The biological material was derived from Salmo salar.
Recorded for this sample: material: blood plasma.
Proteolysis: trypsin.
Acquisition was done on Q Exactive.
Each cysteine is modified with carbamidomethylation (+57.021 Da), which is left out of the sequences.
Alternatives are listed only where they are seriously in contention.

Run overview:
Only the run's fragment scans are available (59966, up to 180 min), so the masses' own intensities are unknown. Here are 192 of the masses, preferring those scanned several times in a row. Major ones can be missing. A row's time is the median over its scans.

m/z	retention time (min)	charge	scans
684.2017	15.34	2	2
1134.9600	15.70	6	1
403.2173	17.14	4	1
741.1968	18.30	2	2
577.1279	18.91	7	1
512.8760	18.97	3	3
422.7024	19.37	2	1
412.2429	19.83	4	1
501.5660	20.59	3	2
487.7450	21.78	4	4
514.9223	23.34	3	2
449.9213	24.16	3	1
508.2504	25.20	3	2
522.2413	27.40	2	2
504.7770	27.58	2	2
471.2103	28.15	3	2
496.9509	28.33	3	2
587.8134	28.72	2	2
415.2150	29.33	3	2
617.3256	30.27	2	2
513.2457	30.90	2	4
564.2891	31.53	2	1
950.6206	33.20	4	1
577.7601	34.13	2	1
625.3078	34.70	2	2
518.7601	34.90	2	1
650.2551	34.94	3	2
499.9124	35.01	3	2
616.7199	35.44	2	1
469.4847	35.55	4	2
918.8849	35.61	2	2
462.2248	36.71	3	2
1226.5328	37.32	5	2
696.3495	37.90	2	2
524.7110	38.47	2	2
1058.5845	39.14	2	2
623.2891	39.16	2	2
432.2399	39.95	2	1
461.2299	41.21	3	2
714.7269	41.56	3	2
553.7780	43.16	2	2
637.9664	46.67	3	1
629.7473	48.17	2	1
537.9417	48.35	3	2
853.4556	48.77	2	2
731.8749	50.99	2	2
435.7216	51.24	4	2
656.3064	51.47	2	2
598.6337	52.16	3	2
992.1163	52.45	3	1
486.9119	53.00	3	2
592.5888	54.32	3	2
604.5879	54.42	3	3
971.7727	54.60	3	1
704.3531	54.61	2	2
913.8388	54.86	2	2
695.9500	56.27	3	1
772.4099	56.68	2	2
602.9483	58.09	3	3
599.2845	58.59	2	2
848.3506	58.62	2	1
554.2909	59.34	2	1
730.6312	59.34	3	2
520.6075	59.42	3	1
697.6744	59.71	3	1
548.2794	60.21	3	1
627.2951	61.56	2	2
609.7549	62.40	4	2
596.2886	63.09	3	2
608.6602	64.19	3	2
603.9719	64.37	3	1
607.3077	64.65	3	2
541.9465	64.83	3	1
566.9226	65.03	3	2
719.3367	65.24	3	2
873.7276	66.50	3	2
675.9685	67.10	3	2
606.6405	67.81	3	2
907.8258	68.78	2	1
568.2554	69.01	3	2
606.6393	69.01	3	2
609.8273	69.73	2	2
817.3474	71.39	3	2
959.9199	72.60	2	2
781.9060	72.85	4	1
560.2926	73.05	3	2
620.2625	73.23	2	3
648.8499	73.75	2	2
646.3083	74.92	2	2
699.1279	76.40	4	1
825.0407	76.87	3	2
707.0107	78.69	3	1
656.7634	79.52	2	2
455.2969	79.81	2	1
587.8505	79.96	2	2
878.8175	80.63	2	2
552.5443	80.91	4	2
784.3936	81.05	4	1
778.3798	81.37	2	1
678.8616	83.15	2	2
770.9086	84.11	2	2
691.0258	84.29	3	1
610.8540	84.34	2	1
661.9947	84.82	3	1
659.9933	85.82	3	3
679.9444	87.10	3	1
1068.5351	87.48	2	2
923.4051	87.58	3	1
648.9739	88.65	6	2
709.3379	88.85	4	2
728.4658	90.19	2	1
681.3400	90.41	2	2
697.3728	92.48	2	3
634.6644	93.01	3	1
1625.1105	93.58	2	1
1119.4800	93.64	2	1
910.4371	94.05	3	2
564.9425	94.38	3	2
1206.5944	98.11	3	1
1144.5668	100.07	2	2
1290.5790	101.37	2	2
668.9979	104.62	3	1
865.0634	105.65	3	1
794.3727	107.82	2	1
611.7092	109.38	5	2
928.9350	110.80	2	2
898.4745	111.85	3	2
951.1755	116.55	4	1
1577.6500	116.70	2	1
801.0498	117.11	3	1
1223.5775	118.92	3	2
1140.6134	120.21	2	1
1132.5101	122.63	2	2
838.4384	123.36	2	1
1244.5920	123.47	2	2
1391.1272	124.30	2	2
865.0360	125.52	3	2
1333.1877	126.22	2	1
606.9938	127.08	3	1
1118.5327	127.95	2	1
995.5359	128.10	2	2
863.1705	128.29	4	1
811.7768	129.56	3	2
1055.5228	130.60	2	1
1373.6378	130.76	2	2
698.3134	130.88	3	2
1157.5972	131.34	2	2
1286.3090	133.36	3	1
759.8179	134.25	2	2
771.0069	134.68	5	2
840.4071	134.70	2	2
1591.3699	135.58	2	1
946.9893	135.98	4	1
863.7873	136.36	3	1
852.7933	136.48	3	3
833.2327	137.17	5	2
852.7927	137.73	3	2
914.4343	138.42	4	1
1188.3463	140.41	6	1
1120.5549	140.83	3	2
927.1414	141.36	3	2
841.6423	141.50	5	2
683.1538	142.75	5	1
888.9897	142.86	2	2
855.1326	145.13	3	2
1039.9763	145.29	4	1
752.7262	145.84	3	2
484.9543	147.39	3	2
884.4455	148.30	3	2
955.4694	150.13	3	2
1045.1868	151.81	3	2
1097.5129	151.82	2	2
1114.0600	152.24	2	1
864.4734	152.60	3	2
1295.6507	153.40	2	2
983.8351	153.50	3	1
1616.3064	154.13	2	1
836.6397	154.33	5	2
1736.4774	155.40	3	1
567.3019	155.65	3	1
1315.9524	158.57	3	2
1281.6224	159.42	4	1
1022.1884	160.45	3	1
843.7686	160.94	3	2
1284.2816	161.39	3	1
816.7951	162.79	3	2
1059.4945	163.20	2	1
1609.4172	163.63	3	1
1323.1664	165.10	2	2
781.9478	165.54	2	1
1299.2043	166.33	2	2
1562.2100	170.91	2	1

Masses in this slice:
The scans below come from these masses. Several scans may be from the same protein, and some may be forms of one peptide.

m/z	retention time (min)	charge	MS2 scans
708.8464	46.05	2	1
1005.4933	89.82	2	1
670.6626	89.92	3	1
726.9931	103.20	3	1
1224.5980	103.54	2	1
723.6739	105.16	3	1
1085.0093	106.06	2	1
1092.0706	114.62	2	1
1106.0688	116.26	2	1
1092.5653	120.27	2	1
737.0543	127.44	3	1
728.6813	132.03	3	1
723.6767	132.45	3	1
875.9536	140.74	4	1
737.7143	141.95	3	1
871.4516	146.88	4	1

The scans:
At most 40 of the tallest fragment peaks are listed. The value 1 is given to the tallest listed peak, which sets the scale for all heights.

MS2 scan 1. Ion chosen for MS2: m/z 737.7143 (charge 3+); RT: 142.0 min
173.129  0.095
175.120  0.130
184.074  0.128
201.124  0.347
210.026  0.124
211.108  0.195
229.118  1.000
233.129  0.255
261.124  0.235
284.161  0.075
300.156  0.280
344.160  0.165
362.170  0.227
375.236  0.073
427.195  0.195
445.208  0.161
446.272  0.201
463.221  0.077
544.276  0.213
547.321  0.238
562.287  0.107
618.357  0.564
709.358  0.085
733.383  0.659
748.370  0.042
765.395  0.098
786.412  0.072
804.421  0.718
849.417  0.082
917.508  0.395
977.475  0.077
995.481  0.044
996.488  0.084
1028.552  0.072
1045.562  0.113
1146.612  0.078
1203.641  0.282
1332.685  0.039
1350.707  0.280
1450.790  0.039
Peaks accounted for: 175.12 y1; 375.24 y3; 446.27 y4; 547.32 y5; 618.36 y6; 733.38 y7; 804.42 y8; 917.51 y9; 1045.56 y10; 1146.61 y11; 1203.64 y12; 1350.71 y13; 229.12 b2; 300.16 b3; 786.41 y8-H2O; 1332.69 y13-H2O; 211.11 b2-H2O; 201.12 a2; 233.13 PY-CO internal; 261.12 PY internal; 344.16 PYT-H2O internal; 362.17 PYT internal; 463.22 PYTT internal; 562.29 PYTTV internal; 709.36 PYTTVF internal
Peptide candidates:
  (+27.99)-SLAPYTTVFGTQLADATATVR	leaning
  S(+27.99)LAPYTTVFGTQLADATATVR	doubtful
Protein: Apolipoprotein A-I isoform X1 (LOC100136573, A0A1S3NQ06)

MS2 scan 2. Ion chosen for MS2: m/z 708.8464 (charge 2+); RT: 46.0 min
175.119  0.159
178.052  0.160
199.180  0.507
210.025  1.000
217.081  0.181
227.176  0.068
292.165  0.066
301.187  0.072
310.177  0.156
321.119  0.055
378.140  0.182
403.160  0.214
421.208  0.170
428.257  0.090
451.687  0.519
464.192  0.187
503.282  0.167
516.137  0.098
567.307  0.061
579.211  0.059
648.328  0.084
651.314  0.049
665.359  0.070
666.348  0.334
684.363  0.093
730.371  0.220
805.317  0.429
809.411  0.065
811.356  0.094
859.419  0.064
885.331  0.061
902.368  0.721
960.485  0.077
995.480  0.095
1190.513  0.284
Peaks accounted for: 310.18 y2; 567.31 y4; 730.37 y5; 859.42 y6; 960.49 y7; 1190.51 y9; 227.18 b2; 292.17 y2-H2O; 421.21 y3-H2O; 199.18 a2
Peptide candidates:
  LLDDTEYKEYK	confident
Protein: Apolipoprotein A-I isoform X1 (LOC100136573, A0A1S3NQ06)

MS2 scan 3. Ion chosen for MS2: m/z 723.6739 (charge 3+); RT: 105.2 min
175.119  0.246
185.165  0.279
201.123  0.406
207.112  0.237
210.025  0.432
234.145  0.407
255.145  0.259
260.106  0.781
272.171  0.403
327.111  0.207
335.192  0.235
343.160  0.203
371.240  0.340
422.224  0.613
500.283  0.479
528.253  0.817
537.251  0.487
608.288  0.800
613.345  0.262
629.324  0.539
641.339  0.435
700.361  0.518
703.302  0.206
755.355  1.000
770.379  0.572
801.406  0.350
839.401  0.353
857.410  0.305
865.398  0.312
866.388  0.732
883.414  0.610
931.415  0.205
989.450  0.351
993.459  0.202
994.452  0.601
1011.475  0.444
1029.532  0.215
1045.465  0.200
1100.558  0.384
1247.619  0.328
Peaks accounted for: 234.15 y2; 335.19 y3; 422.22 y4; 537.25 y5; 608.29 y6; 755.36 y7; 883.41 y8; 1011.48 y9; 260.11 b2; 703.30 b6; 931.42 b8; 1045.47 b9; 865.40 y8-H2O; 866.39 y8-NH3; 993.46 y9-H2O; 994.45 y9-NH3; 201.12 LS internal; 343.16 LDN internal
Peptide candidates:
  MQLSQS(+27.99)LDNLQQFADSTSK	tentative
  MQLS(+27.99)QSLDNLQQFADSTSK	tentative
Protein: Apolipoprotein A-I isoform X1 (LOC100136573, A0A1S3NQ06)

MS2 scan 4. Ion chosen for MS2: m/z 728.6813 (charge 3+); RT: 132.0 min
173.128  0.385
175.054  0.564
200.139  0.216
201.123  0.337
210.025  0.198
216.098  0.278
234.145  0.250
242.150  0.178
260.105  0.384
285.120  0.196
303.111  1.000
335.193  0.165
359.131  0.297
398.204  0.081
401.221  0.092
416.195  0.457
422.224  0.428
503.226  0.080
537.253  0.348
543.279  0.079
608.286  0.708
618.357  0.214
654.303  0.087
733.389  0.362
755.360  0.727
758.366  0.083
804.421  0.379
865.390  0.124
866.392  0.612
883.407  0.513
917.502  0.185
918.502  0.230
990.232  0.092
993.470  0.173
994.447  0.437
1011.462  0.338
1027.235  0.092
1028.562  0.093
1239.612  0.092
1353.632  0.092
Peaks accounted for: 234.15 y2; 335.19 y3; 422.22 y4; 537.25 y5; 608.29 y6; 755.36 y7; 883.41 y8; 1011.46 y9; 1353.63 y12; 175.05 b1; 303.11 b2; 416.20 b3; 503.23 b4; 865.39 y8-H2O; 866.39 y8-NH3; 993.47 y9-H2O; 994.45 y9-NH3; 173.13 LS-CO internal; 201.12 LS internal; 216.10 SQ internal; 242.15 QL internal
Peptide candidates:
  (+43.01)-MQLSQSLDNLQQFADSTSK	fairly confident
Protein: Apolipoprotein A-I isoform X1 (LOC100136573, A0A1S3NQ06)

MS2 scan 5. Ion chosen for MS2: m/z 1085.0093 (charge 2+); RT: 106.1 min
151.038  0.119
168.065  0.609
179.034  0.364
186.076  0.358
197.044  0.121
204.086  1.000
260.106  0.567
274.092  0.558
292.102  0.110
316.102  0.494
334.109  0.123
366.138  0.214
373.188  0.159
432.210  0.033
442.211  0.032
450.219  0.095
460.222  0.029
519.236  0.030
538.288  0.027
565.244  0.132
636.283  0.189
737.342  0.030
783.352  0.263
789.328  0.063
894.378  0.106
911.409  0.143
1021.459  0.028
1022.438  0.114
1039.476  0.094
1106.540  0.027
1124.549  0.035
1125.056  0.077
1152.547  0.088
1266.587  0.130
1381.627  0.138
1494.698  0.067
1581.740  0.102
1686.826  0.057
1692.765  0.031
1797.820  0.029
Peaks accounted for: 450.22 y4; 565.24 y5; 636.28 y6; 783.35 y7; 911.41 y8; 1039.48 y9; 1152.55 y10; 1266.59 y11; 1381.63 y12; 1494.70 y13; 1581.74 y14; 260.11 b2; 373.19 b3; 460.22 b4; 432.21 y4-H2O; 894.38 y8-NH3; 1021.46 y9-H2O; 1022.44 y9-NH3; 1692.77 y15-NH3; 442.21 b4-H2O
Peptide candidates:
  MQLSQSLDNLQQFADS(+27.99)TSK	doubtful
  MQLSQSLDNLQQFADSTS(+27.99)K	doubtful
  MQLSQSLDNLQQFADST(+27.99)SK	doubtful
Protein: Apolipoprotein A-I isoform X1 (LOC100136573, A0A1S3NQ06)

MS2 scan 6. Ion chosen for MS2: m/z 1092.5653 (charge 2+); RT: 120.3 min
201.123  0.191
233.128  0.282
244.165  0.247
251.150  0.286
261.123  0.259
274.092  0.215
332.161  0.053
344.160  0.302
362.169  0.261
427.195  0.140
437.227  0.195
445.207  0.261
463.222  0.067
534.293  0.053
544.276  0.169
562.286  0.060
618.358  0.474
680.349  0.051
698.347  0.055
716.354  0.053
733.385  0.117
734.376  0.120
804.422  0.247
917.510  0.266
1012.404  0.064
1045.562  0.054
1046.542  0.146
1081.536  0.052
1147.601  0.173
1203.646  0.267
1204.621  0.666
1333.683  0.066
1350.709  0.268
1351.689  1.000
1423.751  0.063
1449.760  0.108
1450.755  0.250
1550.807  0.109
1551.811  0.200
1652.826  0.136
Peaks accounted for: 618.36 y6; 733.39 y7; 804.42 y8; 917.51 y9; 1046.54 y10; 1147.60 y11; 1204.62 y12; 1351.69 y13; 1450.76 y14; 1551.81 y15; 201.12 b2; 734.38 b7; 1333.68 y13-H2O; 716.35 b7-H2O; 244.17 a3; 233.13 PY-CO internal; 261.12 PY internal; 332.16 APY internal; 344.16 PYT-H2O internal; 362.17 PYT internal; 463.22 PYTT internal; 562.29 PYTTV internal
Peptide candidates:
  SLAPYTTVFGTQ(+0.98)LADATATVR	fairly confident
Protein: Apolipoprotein A-I isoform X1 (LOC100136573, A0A1S3NQ06)

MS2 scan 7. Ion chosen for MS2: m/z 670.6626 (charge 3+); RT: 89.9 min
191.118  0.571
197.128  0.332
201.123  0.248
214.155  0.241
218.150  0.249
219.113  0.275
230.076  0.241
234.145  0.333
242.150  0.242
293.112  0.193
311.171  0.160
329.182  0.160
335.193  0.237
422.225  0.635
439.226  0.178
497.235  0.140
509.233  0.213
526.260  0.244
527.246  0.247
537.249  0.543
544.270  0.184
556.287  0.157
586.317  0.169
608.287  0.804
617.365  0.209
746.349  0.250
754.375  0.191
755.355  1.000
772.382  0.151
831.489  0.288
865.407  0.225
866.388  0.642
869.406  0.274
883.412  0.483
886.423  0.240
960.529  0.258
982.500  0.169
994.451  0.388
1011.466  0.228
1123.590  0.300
Compared with scan 4, the neutral mass is about 174.06 Da lighter. Recurring here: that scan's y2, y3, y4, y5, y6, y7, y8 and y9.
Peaks accounted for: 234.15 y2; 335.19 y3; 422.23 y4; 537.25 y5; 608.29 y6; 755.36 y7; 883.41 y8; 1011.47 y9; 242.15 b2; 329.18 b3; 544.27 b5; 772.38 b7; 886.42 b8; 865.41 y8-H2O; 866.39 y8-NH3; 994.45 y9-NH3; 497.24 y9-H2O²⁺; 311.17 b3-H2O; 439.23 b4-H2O; 526.26 b5-H2O; 527.25 b5-NH3; 754.38 b7-H2O; 869.41 b8-NH3; 214.16 a2; 191.12 FA-CO internal; 201.12 LS internal; 219.11 FA internal; 230.08 DN internal
Peptide candidates:
  QLSQSLDNLQQFADSTSK	confident
Protein: Apolipoprotein A-I isoform X1 (LOC100136573, A0A1S3NQ06)

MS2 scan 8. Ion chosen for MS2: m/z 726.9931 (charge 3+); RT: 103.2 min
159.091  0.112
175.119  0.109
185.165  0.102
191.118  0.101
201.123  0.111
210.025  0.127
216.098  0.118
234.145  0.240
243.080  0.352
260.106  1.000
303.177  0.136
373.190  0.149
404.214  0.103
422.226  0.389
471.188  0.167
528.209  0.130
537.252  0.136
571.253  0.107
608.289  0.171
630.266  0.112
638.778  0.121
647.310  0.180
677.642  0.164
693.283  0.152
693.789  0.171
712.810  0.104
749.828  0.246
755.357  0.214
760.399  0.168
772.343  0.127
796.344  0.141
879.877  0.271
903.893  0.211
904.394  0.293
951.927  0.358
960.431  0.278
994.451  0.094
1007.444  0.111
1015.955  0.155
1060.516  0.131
Peaks accounted for: 234.15 y2; 422.23 y4; 537.25 y5; 608.29 y6; 755.36 y7; 796.34 y14²⁺; 903.89 y16²⁺; 960.43 y17²⁺; 260.11 b2; 373.19 b3; 404.21 y4-H2O; 994.45 y9-NH3; 951.93 y17-NH3²⁺; 1015.96 y18-NH3²⁺; 243.08 b2-NH3; 571.25 b5-NH3; 201.12 LS internal; 216.10 SQ internal; 904.39 y16²⁺ 13C
Peptide candidates:
  MQLSQSLDNLQQFADSTSK + a calcium ion in place of two protons (+37.947 Da) (site open)	tentative
Protein: Apolipoprotein A-I isoform X1 (LOC100136573, A0A1S3NQ06), if the peptide is right

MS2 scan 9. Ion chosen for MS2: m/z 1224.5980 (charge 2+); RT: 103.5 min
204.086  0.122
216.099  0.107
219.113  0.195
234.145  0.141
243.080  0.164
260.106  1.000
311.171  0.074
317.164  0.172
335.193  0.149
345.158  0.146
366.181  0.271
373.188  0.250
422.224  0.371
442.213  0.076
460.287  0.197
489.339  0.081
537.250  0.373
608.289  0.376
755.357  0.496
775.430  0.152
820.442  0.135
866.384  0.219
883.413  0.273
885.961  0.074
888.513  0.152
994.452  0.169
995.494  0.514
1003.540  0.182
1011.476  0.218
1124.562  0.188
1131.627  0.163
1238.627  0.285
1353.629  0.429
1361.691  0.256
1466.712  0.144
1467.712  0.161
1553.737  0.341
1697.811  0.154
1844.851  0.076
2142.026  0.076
Against scan 7, the neutral mass is about 438.22 Da heavier. Recurring here: that scan's y2, y3, y4, y5, y6, y7, y8 and y9.
Peaks accounted for: 234.15 y2; 335.19 y3; 422.22 y4; 537.25 y5; 608.29 y6; 755.36 y7; 883.41 y8; 1011.48 y9; 1124.56 y10; 1353.63 y12; 1466.71 y13; 1553.74 y14; 866.38 y8-NH3; 994.45 y9-NH3; 216.10 SQ internal; 219.11 FA internal; 1467.71 y13 13C
Peptide candidates:
  YKM(+15.99)QLSQSLDNLQQFADSTSK	fairly confident
Protein: Apolipoprotein A-I isoform X1 (LOC100136573, A0A1S3NQ06)

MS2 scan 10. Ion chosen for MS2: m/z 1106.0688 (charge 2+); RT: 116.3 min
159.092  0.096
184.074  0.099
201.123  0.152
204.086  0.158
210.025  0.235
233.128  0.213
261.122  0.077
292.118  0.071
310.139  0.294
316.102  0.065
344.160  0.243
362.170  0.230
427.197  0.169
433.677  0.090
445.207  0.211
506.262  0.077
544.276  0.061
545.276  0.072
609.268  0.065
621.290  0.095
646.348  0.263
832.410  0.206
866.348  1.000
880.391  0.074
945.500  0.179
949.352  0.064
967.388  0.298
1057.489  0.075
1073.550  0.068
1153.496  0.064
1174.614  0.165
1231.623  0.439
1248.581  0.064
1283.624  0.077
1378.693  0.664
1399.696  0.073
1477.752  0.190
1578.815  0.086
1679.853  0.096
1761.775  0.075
Peaks accounted for: 646.35 y6; 832.41 y8; 945.50 y9; 1073.55 y10; 1174.61 y11; 1231.62 y12; 1378.69 y13; 1477.75 y14; 1578.82 y15; 1679.85 y16; 201.12 b2; 344.16 PYT-H2O internal; 362.17 PYT internal
Peptide candidates:
  SLAPYTTVFGTQLADAT(+27.99)ATVR	tentative
  SLAPYTTVFGTQLADATAT(+27.99)VR	tentative
Protein: Apolipoprotein A-I isoform X1 (LOC100136573, A0A1S3NQ06)

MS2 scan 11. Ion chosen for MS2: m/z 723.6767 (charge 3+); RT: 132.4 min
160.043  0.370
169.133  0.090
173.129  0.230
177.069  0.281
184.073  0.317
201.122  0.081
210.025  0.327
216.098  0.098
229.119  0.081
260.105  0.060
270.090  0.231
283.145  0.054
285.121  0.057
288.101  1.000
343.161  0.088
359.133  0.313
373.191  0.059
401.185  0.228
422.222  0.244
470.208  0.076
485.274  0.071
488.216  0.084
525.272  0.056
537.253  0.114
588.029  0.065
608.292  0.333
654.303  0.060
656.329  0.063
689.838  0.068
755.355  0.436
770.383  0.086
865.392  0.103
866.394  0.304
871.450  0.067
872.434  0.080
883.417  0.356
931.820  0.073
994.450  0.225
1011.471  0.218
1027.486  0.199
Compared with scan 4, the neutral mass is about 15.01 Da lighter. Shared peaks include scan 4's y4, y5, y6, y7, y8 and y9. Moved by the same mass: that scan's b1 to 160.04, b2 to 288.10, b3 to 401.19, b4 to 488.22.
Peaks accounted for: 422.22 y4; 537.25 y5; 608.29 y6; 755.36 y7; 883.42 y8; 1011.47 y9; 160.04 b1; 288.10 b2; 401.19 b3; 488.22 b4; 866.39 y8-NH3; 994.45 y9-NH3; 270.09 b2-H2O; 470.21 b4-H2O; 260.11 a2; 373.19 a3; 173.13 LS-CO internal; 201.12 LS internal; 216.10 SQ internal; 229.12 LD internal; 343.16 LDN internal
Peptide candidates:
  (+27.99)-MQLSQSLDNLQQFADSTSK	fairly confident
Protein: Apolipoprotein A-I isoform X1 (LOC100136573, A0A1S3NQ06)

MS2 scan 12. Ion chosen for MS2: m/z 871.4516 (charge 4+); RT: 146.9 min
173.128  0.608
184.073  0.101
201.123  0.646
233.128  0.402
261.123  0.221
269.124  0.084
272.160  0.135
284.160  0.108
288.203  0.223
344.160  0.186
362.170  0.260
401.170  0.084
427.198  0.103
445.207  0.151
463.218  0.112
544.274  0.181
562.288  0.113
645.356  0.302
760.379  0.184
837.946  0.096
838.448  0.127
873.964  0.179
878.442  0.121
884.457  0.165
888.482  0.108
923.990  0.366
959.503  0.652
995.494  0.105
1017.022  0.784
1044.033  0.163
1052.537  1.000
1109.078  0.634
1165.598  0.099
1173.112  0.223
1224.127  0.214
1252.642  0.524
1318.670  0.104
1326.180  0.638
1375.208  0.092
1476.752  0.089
Peaks accounted for: 288.20 y2; 645.36 y5; 760.38 y6; 888.48 y7; 1318.67 y11; 837.95 y14²⁺; 923.99 y16²⁺; 959.50 y17²⁺; 1017.02 y18²⁺; 1052.54 y19²⁺; 1109.08 y20²⁺; 1173.11 y21²⁺; 1375.21 y25²⁺; 201.12 b2; 272.16 b3; 1044.03 y19-NH3²⁺; 1224.13 b24-NH3²⁺; 173.13 a2; 233.13 PY-CO internal; 261.12 PY internal; 344.16 PYT-H2O internal; 362.17 PYT internal; 463.22 PYTT internal; 562.29 PYTTV internal; 838.45 y14²⁺ 13C
Peptide candidates:
  SLAPYTTVFGTQLADATATVRAEVMKDVEELR	fairly confident
Protein: Apolipoprotein A-I isoform X1 (LOC100136573, A0A1S3NQ06)

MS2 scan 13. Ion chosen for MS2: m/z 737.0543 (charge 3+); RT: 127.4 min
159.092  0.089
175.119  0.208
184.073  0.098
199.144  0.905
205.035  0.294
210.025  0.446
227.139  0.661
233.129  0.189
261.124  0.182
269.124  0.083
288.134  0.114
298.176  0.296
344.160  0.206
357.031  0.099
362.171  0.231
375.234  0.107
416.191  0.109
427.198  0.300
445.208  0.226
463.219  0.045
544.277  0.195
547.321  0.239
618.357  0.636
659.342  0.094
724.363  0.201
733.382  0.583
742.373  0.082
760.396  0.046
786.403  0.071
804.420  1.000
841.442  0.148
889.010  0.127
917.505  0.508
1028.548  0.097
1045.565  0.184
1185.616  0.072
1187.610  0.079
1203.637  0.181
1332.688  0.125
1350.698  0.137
Against scan 6, this peptide measures about 25.03 Da heavier. Recurring here: that scan's y6, y7, y8 and y9.
Peaks accounted for: 175.12 y1; 375.23 y3; 547.32 y5; 618.36 y6; 733.38 y7; 804.42 y8; 917.51 y9; 1045.57 y10; 1203.64 y12; 1350.70 y13; 227.14 b2; 298.18 b3; 659.34 b6; 760.40 b7; 786.40 y8-H2O; 1028.55 y10-NH3; 1185.62 y12-H2O; 1332.69 y13-H2O; 742.37 b7-H2O; 841.44 b8-H2O; 199.14 a2; 233.13 PY-CO internal; 261.12 PY internal; 344.16 PYT-H2O internal; 362.17 PYT internal; 463.22 PYTT internal
Peptide candidates:
  (+26.02)-SLAPYTTVFGTQLADATATVR	leaning
Protein: Apolipoprotein A-I isoform X1 (LOC100136573, A0A1S3NQ06), if the peptide is right

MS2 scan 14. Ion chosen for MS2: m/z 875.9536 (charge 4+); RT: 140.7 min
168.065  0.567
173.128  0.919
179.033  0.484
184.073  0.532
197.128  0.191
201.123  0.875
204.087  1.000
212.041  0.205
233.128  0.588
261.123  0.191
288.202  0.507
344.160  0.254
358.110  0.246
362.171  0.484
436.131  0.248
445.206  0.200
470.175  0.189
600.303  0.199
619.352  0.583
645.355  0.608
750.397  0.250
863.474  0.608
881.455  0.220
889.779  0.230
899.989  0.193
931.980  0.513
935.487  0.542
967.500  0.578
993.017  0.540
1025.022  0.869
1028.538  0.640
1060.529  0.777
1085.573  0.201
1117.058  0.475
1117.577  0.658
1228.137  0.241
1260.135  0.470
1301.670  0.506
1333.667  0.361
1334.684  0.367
Peaks accounted for: 288.20 y2; 645.36 y5; 881.46 y15²⁺; 931.98 y16²⁺; 967.50 y17²⁺; 1025.02 y18²⁺; 1060.53 y19²⁺; 1117.06 y20²⁺; 1260.14 y23²⁺; 1333.67 y24²⁺; 201.12 b2; 993.02 y18-CH4SO²⁺; 1028.54 y19-CH4SO²⁺; 1228.14 y23-CH4SO²⁺; 1301.67 y24-CH4SO²⁺; 173.13 a2; 233.13 PY-CO internal; 261.12 PY internal; 344.16 PYT-H2O internal; 362.17 PYT internal
Peptide candidates:
  SLAPYTTVFGTQLADATATVRAEVM(+15.99)KDVEELR picked at isotope +2	fairly confident
Protein: Apolipoprotein A-I isoform X1 (LOC100136573, A0A1S3NQ06)

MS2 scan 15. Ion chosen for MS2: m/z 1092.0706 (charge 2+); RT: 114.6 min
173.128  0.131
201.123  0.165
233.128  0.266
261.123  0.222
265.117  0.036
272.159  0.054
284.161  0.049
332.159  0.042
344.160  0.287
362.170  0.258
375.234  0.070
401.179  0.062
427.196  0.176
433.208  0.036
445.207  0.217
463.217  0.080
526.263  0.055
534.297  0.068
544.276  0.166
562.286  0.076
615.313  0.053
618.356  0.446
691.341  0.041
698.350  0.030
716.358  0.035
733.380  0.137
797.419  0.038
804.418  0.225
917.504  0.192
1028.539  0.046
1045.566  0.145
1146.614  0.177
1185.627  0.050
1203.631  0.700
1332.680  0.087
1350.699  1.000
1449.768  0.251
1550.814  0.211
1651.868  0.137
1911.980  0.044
Against scan 6, the neutral mass is about 0.99 Da lighter. Recurring here: scan 6's b2, y6, y7, y8 and y9. Moved by the same mass: scan 6's y10 to 1045.57, y11 to 1146.61, y12 to 1203.63, y13 to 1350.70, y14 to 1449.77.
Peaks accounted for: 375.23 y3; 618.36 y6; 733.38 y7; 804.42 y8; 917.50 y9; 1045.57 y10; 1146.61 y11; 1203.63 y12; 1350.70 y13; 1449.77 y14; 1550.81 y15; 1651.87 y16; 1911.98 y18; 201.12 b2; 272.16 b3; 1028.54 y10-NH3; 1185.63 y12-H2O; 1332.68 y13-H2O; 615.31 b6-H2O; 716.36 b7-H2O; 173.13 a2; 233.13 PY-CO internal; 261.12 PY internal; 265.12 YT internal; 332.16 APY internal; 344.16 PYT-H2O internal; 362.17 PYT internal; 433.21 APYT internal; 463.22 PYTT internal; 562.29 PYTTV internal
Peptide candidates:
  SLAPYTTVFGTQLADATATVR	confident
Protein: Apolipoprotein A-I isoform X1 (LOC100136573, A0A1S3NQ06)

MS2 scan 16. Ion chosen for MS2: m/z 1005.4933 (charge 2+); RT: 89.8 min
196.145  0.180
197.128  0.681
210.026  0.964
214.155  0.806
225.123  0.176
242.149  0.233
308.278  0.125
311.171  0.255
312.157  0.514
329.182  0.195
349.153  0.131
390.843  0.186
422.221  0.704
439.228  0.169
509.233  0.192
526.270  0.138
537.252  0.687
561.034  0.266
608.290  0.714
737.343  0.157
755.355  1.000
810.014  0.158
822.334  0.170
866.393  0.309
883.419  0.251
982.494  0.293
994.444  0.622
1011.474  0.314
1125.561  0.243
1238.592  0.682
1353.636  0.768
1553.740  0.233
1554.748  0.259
The same neutral mass as scan 7, at another charge and at about the same time. The peaks in common include scan 7's b2, b3, y4, y5, y6, y7, y8 and y9.
Peaks accounted for: 422.22 y4; 537.25 y5; 608.29 y6; 755.36 y7; 883.42 y8; 1011.47 y9; 1238.59 y11; 1353.64 y12; 1553.74 y14; 242.15 b2; 329.18 b3; 737.34 y7-H2O; 866.39 y8-NH3; 994.44 y9-NH3; 225.12 b2-NH3; 311.17 b3-H2O; 312.16 b3-NH3; 439.23 b4-H2O; 526.27 b5-H2O; 982.49 b9-NH3; 214.16 a2; 1554.75 y14 13C
Peptide candidates:
  QLSQSLDNLQQFADSTSK	confident
Protein: Apolipoprotein A-I isoform X1 (LOC100136573, A0A1S3NQ06)

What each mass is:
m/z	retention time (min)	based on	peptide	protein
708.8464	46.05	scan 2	LLDDTEYKEYK	Apolipoprotein A-I isoform X1 (A0A1S3NQ06)
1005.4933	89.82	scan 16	QLSQSLDNLQQFADSTSK	Apolipoprotein A-I isoform X1 (A0A1S3NQ06)
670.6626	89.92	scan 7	QLSQSLDNLQQFADSTSK	Apolipoprotein A-I isoform X1 (A0A1S3NQ06)
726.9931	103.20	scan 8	MQLSQSLDNLQQFADSTSK with a calcium ion in place of two protons (+37.947 Da) (unlocalised) (only a guess)	Apolipoprotein A-I isoform X1 (A0A1S3NQ06), if the peptide is right
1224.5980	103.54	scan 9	YKM(+15.99)QLSQSLDNLQQFADSTSK	Apolipoprotein A-I isoform X1 (A0A1S3NQ06)
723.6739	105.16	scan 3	MQLSQS(+27.99)LDNLQQFADSTSK (site uncertain)	Apolipoprotein A-I isoform X1 (A0A1S3NQ06)
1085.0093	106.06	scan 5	MQLSQSLDNLQQFADS(+27.99)TSK (site uncertain)	Apolipoprotein A-I isoform X1 (A0A1S3NQ06)
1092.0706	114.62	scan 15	SLAPYTTVFGTQLADATATVR	Apolipoprotein A-I isoform X1 (A0A1S3NQ06)
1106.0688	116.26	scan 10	SLAPYTTVFGTQLADAT(+27.99)ATVR (site uncertain)	Apolipoprotein A-I isoform X1 (A0A1S3NQ06)
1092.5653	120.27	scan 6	SLAPYTTVFGTQ(+0.98)LADATATVR	Apolipoprotein A-I isoform X1 (A0A1S3NQ06)
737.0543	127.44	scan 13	(+26.02)-SLAPYTTVFGTQLADATATVR (uncertain)	Apolipoprotein A-I isoform X1 (A0A1S3NQ06), if the peptide is right
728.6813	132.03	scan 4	(+43.01)-MQLSQSLDNLQQFADSTSK	Apolipoprotein A-I isoform X1 (A0A1S3NQ06)
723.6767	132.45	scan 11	(+27.99)-MQLSQSLDNLQQFADSTSK	Apolipoprotein A-I isoform X1 (A0A1S3NQ06)
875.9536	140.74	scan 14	SLAPYTTVFGTQLADATATVRAEVM(+15.99)KDVEELR picked at isotope +2	Apolipoprotein A-I isoform X1 (A0A1S3NQ06)
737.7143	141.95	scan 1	(+27.99)-SLAPYTTVFGTQLADATATVR (site uncertain)	Apolipoprotein A-I isoform X1 (A0A1S3NQ06)
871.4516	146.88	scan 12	SLAPYTTVFGTQLADATATVRAEVMKDVEELR	Apolipoprotein A-I isoform X1 (A0A1S3NQ06)

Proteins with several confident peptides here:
- Scans 1, 2, 3, 4, 5, 6, 7, 9, 10, 11, 12, 14, 15 and 16: 6 peptides of Apolipoprotein A-I isoform X1 (LOC100136573, A0A1S3NQ06). These scans cover residues 53-114 of its 262 residues. Scans 8 and 13 may belong here too.